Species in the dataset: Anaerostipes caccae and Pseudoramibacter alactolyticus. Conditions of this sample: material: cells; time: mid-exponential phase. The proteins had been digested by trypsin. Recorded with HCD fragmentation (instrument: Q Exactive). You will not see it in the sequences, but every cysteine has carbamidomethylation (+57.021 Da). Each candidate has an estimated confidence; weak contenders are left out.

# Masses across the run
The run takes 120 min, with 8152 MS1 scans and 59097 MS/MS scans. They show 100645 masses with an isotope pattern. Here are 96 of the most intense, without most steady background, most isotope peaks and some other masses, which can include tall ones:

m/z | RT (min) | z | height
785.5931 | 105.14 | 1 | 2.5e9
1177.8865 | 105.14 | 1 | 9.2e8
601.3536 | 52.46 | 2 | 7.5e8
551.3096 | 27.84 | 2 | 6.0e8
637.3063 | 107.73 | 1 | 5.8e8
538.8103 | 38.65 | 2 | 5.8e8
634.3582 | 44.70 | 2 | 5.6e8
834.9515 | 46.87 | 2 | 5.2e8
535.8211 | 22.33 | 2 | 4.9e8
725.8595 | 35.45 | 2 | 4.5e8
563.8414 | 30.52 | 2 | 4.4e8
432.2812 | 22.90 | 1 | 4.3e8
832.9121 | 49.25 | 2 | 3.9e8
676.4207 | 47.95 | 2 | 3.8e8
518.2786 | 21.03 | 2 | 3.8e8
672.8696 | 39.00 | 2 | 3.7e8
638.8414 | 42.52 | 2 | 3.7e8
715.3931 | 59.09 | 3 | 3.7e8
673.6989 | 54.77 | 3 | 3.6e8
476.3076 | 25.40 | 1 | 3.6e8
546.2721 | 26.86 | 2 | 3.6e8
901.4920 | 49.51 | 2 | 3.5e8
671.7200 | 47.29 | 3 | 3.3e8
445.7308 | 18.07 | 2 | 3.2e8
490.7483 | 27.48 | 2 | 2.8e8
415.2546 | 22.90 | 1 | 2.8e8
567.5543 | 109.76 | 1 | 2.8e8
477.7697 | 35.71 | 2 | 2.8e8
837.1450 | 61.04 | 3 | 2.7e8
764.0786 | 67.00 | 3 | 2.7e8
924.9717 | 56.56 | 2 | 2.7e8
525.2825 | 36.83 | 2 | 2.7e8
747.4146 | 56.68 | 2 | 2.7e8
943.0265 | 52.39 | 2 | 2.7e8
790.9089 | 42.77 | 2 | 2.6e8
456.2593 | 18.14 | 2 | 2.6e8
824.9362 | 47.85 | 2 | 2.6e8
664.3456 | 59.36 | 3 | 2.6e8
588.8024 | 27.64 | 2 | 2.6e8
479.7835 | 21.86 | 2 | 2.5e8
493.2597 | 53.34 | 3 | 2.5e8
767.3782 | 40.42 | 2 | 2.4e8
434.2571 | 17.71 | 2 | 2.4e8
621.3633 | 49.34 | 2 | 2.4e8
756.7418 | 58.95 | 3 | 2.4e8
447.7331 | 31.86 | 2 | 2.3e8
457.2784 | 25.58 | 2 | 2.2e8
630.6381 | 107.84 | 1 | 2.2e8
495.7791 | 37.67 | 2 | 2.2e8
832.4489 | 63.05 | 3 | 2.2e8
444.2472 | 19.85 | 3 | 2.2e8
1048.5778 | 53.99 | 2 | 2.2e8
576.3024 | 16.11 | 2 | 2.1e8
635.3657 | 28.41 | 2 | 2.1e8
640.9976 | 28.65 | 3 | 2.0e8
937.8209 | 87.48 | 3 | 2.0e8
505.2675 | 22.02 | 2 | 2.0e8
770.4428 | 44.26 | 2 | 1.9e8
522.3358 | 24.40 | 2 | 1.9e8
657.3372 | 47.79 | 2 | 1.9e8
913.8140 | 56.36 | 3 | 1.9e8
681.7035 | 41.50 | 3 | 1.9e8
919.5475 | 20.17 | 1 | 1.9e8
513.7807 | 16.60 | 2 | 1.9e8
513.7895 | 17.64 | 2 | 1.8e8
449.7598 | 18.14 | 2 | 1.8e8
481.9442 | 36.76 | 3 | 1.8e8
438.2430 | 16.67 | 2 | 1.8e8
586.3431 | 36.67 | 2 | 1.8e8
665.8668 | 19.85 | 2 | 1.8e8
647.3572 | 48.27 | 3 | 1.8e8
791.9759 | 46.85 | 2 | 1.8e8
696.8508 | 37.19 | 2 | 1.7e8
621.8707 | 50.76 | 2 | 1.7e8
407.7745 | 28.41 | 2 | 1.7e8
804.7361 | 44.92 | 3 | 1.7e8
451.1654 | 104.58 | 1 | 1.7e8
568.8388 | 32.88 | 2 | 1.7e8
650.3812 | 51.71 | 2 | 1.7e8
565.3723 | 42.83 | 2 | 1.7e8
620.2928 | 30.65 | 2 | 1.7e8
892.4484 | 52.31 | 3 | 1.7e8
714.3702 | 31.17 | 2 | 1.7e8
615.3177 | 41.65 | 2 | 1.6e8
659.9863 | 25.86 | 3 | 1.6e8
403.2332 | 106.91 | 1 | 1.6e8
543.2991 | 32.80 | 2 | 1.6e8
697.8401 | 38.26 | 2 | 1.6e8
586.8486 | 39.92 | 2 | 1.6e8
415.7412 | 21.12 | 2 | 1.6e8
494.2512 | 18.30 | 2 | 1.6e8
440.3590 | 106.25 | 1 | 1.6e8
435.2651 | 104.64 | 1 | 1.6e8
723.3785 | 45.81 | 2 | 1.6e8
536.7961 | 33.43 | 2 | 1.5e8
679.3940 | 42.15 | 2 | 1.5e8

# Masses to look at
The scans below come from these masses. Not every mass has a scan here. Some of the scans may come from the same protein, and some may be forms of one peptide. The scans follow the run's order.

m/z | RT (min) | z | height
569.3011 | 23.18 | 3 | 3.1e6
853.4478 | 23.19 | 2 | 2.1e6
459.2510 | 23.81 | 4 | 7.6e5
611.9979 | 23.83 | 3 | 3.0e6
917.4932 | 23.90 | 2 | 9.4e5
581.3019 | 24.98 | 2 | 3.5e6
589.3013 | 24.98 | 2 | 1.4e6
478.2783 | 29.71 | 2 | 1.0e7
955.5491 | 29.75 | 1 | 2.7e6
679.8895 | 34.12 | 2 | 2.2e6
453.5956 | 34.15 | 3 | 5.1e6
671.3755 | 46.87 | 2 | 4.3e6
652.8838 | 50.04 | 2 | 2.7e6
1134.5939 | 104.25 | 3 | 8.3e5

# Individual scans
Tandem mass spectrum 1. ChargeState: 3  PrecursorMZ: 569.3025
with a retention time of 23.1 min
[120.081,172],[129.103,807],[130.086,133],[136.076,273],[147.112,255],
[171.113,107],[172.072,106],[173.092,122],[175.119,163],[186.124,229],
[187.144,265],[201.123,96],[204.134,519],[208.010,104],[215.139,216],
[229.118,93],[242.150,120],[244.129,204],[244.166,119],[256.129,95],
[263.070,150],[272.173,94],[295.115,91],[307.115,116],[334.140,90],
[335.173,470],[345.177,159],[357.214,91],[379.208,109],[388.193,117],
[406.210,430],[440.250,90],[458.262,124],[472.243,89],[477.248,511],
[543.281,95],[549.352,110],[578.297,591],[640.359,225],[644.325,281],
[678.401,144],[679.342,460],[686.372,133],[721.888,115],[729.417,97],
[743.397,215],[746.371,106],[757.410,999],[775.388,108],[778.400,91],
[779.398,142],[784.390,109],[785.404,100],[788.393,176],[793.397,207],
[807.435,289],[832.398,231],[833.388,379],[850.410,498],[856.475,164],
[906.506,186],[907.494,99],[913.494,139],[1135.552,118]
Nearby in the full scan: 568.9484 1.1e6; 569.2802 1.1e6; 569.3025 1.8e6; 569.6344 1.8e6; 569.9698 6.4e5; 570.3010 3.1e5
Top hit: ITDKLDAVGNTTAAMGK
Probability: 0.90
Could also be: none
Protein: Putative K(+)-stimulated pyrophosphate-energized sodium pump (hppA, B0M926, Anaerostipes caccae)
Labelled peaks:
129.103,y1-H2O
130.086,y1-NH3
147.112,y1
171.113,internal AV
172.072,internal GN
173.092,internal TA
186.124,y2-H2O
187.144,a2
201.123,internal LD-CO
204.134,y2
215.139,b2
229.118,internal LD
244.129,internal DK
335.173,y3
345.177,internal TDK
357.214,internal DKL
379.208,b7++
388.193,y8-H2O++
406.210,y4
440.250,b4-H2O
458.262,b4
472.243,internal DKLD
477.248,y5
578.297,y6
679.342,y7
686.372,b6
729.417,a7
746.371,y15++
757.410,b7
788.393,y16-NH3++
793.397,y8
832.398,y9-H2O
833.388,y9-NH3
850.410,y9
856.475,b8
913.494,b9
1135.552,y12

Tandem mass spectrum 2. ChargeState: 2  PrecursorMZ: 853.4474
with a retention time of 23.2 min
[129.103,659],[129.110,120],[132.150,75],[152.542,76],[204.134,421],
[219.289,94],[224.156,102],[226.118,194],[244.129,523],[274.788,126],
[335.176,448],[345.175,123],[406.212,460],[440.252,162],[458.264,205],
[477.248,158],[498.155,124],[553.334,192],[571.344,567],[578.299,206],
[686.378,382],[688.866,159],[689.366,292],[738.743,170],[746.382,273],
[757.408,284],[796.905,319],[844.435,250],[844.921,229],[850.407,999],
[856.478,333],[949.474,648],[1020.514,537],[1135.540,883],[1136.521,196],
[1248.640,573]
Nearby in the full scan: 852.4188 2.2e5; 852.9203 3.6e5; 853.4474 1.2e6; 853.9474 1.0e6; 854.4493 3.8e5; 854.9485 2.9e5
Same neutral mass as scan 1, at another charge and at about the same time. Recurring here: scan 1's y2, y3, y4, y5, y6, y9, y12 and y15++.
Top hit: ITDKLDAVGNTTAAMGK
Probability: 0.99
Could also be: none
Protein: Putative K(+)-stimulated pyrophosphate-energized sodium pump (hppA, B0M926, Anaerostipes caccae)
Labelled peaks:
129.103,y1-H2O
204.134,y2
244.129,internal DK
335.176,y3
345.175,internal TDK
406.212,y4
440.252,b4-H2O
458.264,b4
477.248,y5
553.334,b5-H2O
571.344,b5
578.299,y6
686.378,b6
688.866,y14++
746.382,y15++
757.408,b7
796.905,y16++
844.435,precursor-H2O++
844.921,precursor-NH3++
850.407,y9
856.478,b8
949.474,y10
1020.514,y11
1135.540,y12
1248.640,y13

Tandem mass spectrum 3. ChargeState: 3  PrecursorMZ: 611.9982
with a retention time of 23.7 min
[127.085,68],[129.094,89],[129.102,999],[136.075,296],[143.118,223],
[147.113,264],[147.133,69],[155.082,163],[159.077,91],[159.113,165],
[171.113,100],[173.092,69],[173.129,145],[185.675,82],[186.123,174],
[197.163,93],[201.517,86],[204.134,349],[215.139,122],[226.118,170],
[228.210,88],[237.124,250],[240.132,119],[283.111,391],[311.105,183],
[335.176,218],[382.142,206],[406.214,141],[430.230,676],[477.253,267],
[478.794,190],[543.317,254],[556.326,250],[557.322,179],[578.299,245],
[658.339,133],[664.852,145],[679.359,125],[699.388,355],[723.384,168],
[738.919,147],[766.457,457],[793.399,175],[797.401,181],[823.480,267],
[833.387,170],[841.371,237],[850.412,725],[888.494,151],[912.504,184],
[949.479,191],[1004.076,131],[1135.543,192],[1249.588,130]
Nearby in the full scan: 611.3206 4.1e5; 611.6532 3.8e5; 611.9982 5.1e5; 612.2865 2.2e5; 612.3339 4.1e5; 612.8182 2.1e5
Against scan 1, this peptide measures about 128.09 Da heavier. The peaks in common include scan 1's y2, y3, y4, y5, y6, y8, y9 and y12.
Top hit: KITDKLDAVGNTTAAMGK
Probability: 0.99
Could also be: none
Protein: Putative K(+)-stimulated pyrophosphate-energized sodium pump (hppA, B0M926, Anaerostipes caccae)
Labelled peaks:
129.102,y1-H2O
147.113,y1
186.123,y2-H2O
204.134,y2
335.176,y3
406.214,y4
477.253,y5
578.299,y6
793.399,y8
833.387,y9-NH3
850.412,y9
949.479,y10
1135.543,y12

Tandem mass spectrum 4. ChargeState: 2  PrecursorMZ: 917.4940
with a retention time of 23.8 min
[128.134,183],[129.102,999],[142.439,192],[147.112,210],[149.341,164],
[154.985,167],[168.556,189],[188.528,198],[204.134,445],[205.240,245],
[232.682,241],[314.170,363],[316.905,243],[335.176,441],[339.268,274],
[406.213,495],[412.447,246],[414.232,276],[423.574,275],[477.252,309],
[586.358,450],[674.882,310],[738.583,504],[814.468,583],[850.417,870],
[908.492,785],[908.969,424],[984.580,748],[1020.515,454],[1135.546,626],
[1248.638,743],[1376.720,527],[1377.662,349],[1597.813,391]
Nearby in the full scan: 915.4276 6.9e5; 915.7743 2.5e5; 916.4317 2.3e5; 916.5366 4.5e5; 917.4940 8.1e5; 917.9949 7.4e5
Same neutral mass as scan 3, in a different charge state and at about the same time. Recurring here: that scan's y1, y2, y3, y4, y5, y9 and y12.
Top hit: KITDKLDAVGNTTAAMGK
Probability: 0.99
Could also be: none
Protein: Putative K(+)-stimulated pyrophosphate-energized sodium pump (hppA, B0M926, Anaerostipes caccae)
Labelled peaks:
129.102,y1-H2O
147.112,y1
204.134,y2
335.176,y3
406.213,y4
477.252,y5
586.358,b5
814.468,b7
850.417,y9
908.492,precursor-H2O++
908.969,precursor-NH3++
984.580,b9
1020.515,y11
1135.546,y12
1248.638,y13
1376.720,y14

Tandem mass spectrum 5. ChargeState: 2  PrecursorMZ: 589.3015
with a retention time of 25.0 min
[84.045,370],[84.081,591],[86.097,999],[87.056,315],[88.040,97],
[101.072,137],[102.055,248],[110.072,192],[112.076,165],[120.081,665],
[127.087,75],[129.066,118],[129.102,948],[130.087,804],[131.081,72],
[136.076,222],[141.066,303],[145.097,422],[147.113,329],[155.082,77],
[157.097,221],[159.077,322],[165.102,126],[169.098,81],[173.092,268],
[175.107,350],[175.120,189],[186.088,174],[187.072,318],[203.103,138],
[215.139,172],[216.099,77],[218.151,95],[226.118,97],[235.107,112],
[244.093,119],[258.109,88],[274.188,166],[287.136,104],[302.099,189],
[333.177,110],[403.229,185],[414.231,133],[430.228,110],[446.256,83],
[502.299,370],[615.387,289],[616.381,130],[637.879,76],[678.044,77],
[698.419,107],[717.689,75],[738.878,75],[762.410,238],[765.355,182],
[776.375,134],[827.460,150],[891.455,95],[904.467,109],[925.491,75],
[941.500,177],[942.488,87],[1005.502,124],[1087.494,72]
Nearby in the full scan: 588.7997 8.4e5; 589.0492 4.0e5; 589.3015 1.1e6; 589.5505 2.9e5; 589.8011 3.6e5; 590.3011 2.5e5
Top hit: TANEM[+15.9949]IVEVR
Probability: 0.99
Could also be: none
Protein: Putative K(+)-stimulated pyrophosphate-energized sodium pump (hppA, B0M926, Anaerostipes caccae)
Labelled peaks:
84.045,E-H2O immonium
86.097,L/I immonium
87.056,N immonium
102.055,E immonium
145.097,a2
155.082,b2-H2O
173.092,b2
175.120,y1
274.188,y2
287.136,b3
403.229,y3
502.299,y4
615.387,y5
698.419,y6-CH4SO
762.410,y6
827.460,y7-CH4SO
891.455,y7
941.500,y8-CH4SO
1005.502,y8

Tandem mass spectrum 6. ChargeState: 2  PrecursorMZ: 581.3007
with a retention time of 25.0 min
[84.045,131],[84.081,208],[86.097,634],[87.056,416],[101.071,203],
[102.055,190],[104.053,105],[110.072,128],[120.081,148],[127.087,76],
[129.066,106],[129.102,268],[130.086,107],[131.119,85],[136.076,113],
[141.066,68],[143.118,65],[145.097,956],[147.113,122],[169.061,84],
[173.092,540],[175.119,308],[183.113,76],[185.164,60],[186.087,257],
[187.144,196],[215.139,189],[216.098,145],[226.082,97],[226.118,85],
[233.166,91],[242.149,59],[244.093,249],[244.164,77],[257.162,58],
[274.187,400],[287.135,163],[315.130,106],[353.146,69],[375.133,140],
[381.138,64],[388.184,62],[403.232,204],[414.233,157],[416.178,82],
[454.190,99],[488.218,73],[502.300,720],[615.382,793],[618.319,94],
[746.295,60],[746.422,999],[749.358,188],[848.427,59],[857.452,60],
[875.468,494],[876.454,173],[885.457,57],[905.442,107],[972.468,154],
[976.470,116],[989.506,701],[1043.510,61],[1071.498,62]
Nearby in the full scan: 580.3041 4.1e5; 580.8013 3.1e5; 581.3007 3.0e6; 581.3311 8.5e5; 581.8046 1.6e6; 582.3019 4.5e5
Compared with scan 5, the neutral mass is about 16.00 Da lighter. The peaks in common include scan 5's b2, b3, y1, y2, y3, y4 and y5. Shifted by that mass: that scan's y6 to 746.422, y7 to 875.468, y8 to 989.506.
Top hit: TANEMIVEVR
Probability: 0.99
Could also be: none
Protein: Putative K(+)-stimulated pyrophosphate-energized sodium pump (hppA, B0M926, Anaerostipes caccae)
Labelled peaks:
84.045,E-H2O immonium
86.097,L/I immonium
87.056,N immonium
102.055,E immonium
104.053,M immonium
145.097,a2
173.092,b2
175.119,y1
186.087,internal AN
216.098,internal NE-CO
226.082,internal NE-H2O
244.093,internal NE
257.162,y2-NH3
274.187,y2
287.135,b3
315.130,internal ANE
375.133,internal NEM
388.184,a4
403.232,y3
416.178,b4
488.218,internal NEMI
502.300,y4
615.382,y5
746.422,y6
857.452,y7-H2O
875.468,y7
989.506,y8
1043.510,y9-NH3

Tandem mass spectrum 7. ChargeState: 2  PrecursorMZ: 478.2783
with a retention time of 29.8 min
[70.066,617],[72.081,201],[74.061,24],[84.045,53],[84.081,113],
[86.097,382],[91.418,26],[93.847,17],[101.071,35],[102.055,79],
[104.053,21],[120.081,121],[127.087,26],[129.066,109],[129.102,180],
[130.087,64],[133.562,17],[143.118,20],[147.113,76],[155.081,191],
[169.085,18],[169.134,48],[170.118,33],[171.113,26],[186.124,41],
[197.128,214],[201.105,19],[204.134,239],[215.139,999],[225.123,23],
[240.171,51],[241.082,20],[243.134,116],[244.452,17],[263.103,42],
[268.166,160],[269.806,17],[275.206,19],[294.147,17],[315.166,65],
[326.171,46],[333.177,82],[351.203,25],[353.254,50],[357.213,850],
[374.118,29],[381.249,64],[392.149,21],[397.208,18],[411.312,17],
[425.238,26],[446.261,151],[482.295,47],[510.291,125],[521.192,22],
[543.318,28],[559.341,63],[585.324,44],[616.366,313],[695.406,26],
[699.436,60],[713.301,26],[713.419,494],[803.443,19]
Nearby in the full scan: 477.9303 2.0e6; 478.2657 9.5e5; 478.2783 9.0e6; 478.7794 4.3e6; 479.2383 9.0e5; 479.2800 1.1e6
Top hit: EIPGILEGK
Probability: 0.99
Could also be: none
Protein: Putative K(+)-stimulated pyrophosphate-energized sodium pump (hppA, B0M926, Anaerostipes caccae)
Labelled peaks:
70.066,P immonium
84.045,E-H2O immonium
84.081,K-NH3 immonium
86.097,L/I immonium
102.055,a1
127.087,internal PG-CO
129.102,y1-H2O
130.087,y1-NH3
143.118,internal GI-CO
147.113,y1
155.081,internal PG
171.113,internal GI
186.124,y2-H2O
204.134,y2
215.139,a2
225.123,b2-H2O
243.134,b2
268.166,internal IPG
315.166,y3-H2O
333.177,y3
357.213,y7++
381.249,internal IPGI
397.208,b4
446.261,y4
482.295,a5
510.291,b5
559.341,y5
616.366,y6
695.406,y7-H2O
713.419,y7

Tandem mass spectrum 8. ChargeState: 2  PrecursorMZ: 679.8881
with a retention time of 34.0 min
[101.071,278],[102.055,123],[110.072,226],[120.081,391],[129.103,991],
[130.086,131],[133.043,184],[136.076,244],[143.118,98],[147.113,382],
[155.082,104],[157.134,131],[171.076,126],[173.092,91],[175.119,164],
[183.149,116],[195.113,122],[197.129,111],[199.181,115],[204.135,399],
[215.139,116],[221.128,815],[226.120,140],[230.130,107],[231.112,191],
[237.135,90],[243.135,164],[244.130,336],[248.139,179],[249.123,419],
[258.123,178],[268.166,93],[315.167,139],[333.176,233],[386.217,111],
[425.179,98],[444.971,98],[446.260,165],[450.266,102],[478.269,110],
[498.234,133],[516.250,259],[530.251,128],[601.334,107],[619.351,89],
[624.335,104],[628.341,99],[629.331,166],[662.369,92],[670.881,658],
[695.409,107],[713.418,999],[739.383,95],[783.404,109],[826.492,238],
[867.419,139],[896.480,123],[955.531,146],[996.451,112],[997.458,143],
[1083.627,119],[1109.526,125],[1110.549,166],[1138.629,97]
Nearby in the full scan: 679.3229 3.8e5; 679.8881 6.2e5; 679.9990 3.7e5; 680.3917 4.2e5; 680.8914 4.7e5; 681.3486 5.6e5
Compared with scan 7, the neutral mass is about 403.22 Da heavier. Shared peaks include that scan's y1, y2, y3, y4 and y7.
Top hit: QFKEIPGILEGK
Probability: 0.99
Could also be: none
Protein: Putative K(+)-stimulated pyrophosphate-energized sodium pump (hppA, B0M926, Anaerostipes caccae)
Labelled peaks:
101.071,a1
102.055,E immonium
120.081,F immonium
129.103,y1-H2O
130.086,y1-NH3
147.113,y1
155.082,internal PG
204.135,y2
215.139,internal EI-CO
243.135,internal EI
248.139,a2
258.123,b2-H2O
268.166,internal IPG
315.167,y3-H2O
333.176,y3
386.217,b3-H2O
446.260,y4
478.269,y9++
516.250,b4-NH3
628.341,b5-H2O
629.331,b5-NH3
670.881,precursor-H2O++
695.409,y7-H2O
713.418,y7
783.404,b7-NH3
826.492,y8
896.480,b8-NH3
955.531,y9
1083.627,y10
1138.629,b10-NH3

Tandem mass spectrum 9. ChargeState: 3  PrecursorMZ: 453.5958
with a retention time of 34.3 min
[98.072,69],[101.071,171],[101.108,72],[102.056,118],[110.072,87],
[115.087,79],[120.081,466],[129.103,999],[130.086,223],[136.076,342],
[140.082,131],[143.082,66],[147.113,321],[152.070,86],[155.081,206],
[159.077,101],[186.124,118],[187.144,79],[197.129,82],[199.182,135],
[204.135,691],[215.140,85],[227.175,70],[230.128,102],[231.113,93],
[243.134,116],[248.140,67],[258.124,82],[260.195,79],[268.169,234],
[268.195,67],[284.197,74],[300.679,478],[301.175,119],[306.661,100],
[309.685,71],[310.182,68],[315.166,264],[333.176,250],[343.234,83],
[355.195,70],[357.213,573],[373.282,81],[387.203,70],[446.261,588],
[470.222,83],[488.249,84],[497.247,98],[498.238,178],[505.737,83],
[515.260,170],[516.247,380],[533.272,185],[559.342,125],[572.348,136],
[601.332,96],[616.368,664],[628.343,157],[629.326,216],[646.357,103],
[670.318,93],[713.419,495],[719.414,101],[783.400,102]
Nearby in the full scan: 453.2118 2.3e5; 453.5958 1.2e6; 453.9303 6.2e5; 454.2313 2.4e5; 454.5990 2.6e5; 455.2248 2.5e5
Same neutral mass as scan 8, in a different charge state and at about the same time. Recurring here: scan 8's y1, y2, y3, y4 and y7.
Top hit: QFKEIPGILEGK
Probability: 0.99
Could also be: none
Protein: Putative K(+)-stimulated pyrophosphate-energized sodium pump (hppA, B0M926, Anaerostipes caccae)
Labelled peaks:
101.071,a1
101.108,K immonium
102.056,E immonium
120.081,F immonium
129.103,y1-H2O
130.086,y1-NH3
147.113,y1
155.081,internal PG
186.124,y2-H2O
199.182,internal IL-CO
204.135,y2
215.140,internal EI-CO
227.175,internal IL
243.134,internal EI
248.140,a2
258.124,b2-H2O
284.197,internal GIL
315.166,y3-H2O
333.176,y3
357.213,y7++
387.203,b3-NH3
446.261,y4
515.260,b4-H2O
516.247,b4-NH3
533.272,b4
559.342,y5
616.368,y6
628.343,b5-H2O
629.326,b5-NH3
646.357,b5
713.419,y7
783.400,b7-NH3

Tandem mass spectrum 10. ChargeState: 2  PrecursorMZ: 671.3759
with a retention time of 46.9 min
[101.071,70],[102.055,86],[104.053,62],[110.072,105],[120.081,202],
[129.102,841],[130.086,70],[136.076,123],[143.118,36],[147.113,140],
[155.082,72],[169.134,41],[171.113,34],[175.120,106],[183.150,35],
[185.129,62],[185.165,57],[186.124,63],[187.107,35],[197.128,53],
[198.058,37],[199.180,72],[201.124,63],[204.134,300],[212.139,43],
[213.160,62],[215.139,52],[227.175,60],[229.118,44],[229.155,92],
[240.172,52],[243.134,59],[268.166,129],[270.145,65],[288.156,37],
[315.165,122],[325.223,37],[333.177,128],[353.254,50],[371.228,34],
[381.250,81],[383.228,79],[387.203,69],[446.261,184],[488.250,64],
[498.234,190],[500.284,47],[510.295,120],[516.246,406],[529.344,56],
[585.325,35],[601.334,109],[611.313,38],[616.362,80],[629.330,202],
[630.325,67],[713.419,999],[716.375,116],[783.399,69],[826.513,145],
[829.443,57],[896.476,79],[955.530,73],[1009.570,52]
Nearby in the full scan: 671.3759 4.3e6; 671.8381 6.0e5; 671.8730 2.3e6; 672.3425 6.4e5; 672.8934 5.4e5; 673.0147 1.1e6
Compared with scan 8, the neutral mass is about 17.02 Da lighter. Recurring here: that scan's y1, y2, y3, y4 and y7.
Top hit: [-17.0265]-QFKEIPGILEGK
Probability: 0.99
Could also be: none
Protein: Putative K(+)-stimulated pyrophosphate-energized sodium pump (hppA, B0M926, Anaerostipes caccae)
Labelled peaks:
101.071,Q immonium
102.055,E immonium
120.081,F immonium
129.102,y1-H2O
130.086,y1-NH3
143.118,internal GI-CO
147.113,y1
155.082,internal PG
171.113,internal GI
186.124,y2-H2O
187.107,y2-NH3
199.180,internal IL-CO
204.134,y2
215.139,internal EI-CO
227.175,internal IL
243.134,internal EI
268.166,internal IPG
315.165,y3-H2O
333.177,y3
371.228,internal KEI
381.250,internal IPGI
387.203,b3
446.261,y4
488.250,a4
498.234,b4-H2O
510.295,internal PGILE
516.246,b4
601.334,a5
611.313,b5-H2O
616.362,y6
629.330,b5
713.419,y7
783.399,b7
826.513,y8
1009.570,b9

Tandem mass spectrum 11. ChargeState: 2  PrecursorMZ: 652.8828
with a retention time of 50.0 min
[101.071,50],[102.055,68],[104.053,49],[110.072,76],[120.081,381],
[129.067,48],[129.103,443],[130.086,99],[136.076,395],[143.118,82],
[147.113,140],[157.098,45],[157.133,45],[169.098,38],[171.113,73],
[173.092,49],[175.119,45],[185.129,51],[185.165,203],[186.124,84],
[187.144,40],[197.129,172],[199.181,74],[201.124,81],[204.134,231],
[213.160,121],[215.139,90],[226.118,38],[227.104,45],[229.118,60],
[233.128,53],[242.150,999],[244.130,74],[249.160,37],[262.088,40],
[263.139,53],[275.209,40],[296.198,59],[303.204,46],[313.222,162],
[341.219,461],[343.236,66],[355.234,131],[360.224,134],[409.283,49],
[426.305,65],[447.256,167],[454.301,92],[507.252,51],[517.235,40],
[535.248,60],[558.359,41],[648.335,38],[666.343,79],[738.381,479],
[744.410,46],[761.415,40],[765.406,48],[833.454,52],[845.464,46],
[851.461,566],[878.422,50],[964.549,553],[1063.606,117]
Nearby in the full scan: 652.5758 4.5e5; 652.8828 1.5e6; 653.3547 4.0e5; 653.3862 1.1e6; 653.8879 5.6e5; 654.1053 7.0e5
Top hit: GALVILSGFSGVGK
Probability: 0.99
Could also be: none
Protein: Guanylate kinase (gmk, B0ME84, Anaerostipes caccae)
Labelled peaks:
101.071,a2
120.081,F immonium
129.067,b2
129.103,y1-H2O
130.086,y1-NH3
147.113,y1
157.098,internal GV
157.133,internal AL-CO
185.129,internal AL
185.165,internal LV-CO
186.124,y2-H2O
201.124,internal LS
204.134,y2
213.160,internal LV
226.118,internal SGV-H2O
242.150,b3
244.130,internal SGV
303.204,y3
313.222,a4
341.219,b4
360.224,y4
426.305,a5
447.256,y5
454.301,b5
738.381,y8
833.454,y9-H2O
851.461,y9
964.549,y10
1063.606,y11

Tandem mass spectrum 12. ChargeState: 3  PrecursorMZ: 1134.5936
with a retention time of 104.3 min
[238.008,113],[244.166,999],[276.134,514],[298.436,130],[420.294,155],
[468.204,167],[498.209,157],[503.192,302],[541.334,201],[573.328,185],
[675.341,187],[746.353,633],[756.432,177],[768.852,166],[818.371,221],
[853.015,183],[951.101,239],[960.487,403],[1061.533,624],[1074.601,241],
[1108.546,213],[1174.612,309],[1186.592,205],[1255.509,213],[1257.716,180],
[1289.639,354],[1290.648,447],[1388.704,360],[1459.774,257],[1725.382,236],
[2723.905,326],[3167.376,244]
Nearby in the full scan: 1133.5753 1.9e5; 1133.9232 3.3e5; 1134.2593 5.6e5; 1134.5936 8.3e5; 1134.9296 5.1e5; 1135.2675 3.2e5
Top hit: GFAIGSAALTALALFSAYSQAVDLTTINCLDPK as its M+2 isotope
Probability: 0.90
Could also be: none
Protein: Putative K(+)-stimulated pyrophosphate-energized sodium pump (hppA, B0M926, Anaerostipes caccae)
Labelled peaks:
244.166,y2
276.134,b3
503.192,internal NCLD
675.341,b8
746.353,y6
960.487,y8
1061.533,y9
1174.612,y10
1257.716,b14
1289.639,y11
1290.648,y11 M+1
1388.704,y12
1459.774,y13

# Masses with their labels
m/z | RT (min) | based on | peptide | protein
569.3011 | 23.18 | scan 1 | ITDKLDAVGNTTAAMGK | hppA
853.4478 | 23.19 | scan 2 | ITDKLDAVGNTTAAMGK | hppA
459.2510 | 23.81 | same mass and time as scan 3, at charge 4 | KITDKLDAVGNTTAAMGK | hppA
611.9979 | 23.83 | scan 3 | KITDKLDAVGNTTAAMGK | hppA
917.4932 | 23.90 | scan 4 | KITDKLDAVGNTTAAMGK | hppA
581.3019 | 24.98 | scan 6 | TANEMIVEVR | hppA
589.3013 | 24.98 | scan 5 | TANEM[+15.9949]IVEVR | hppA
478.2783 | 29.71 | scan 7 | EIPGILEGK | hppA
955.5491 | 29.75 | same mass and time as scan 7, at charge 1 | EIPGILEGK | hppA
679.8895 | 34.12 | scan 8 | QFKEIPGILEGK | hppA
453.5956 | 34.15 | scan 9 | QFKEIPGILEGK | hppA
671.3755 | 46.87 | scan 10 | [-17.0265]-QFKEIPGILEGK | hppA
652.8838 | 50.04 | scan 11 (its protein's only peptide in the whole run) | GALVILSGFSGVGK | gmk (rests on one peptide)
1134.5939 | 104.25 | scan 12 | GFAIGSAALTALALFSAYSQAVDLTTINCLDPK as its M+2 isotope | hppA

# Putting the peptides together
- Scans 1, 2, 3, 4, 5, 6, 7, 8, 9, 10 and 12: 6 peptides of Putative K(+)-stimulated pyrophosphate-energized sodium pump (hppA, B0M926, Anaerostipes caccae). These scans cover residues 446-496, 522-531 and 533-544 of its 678 residues.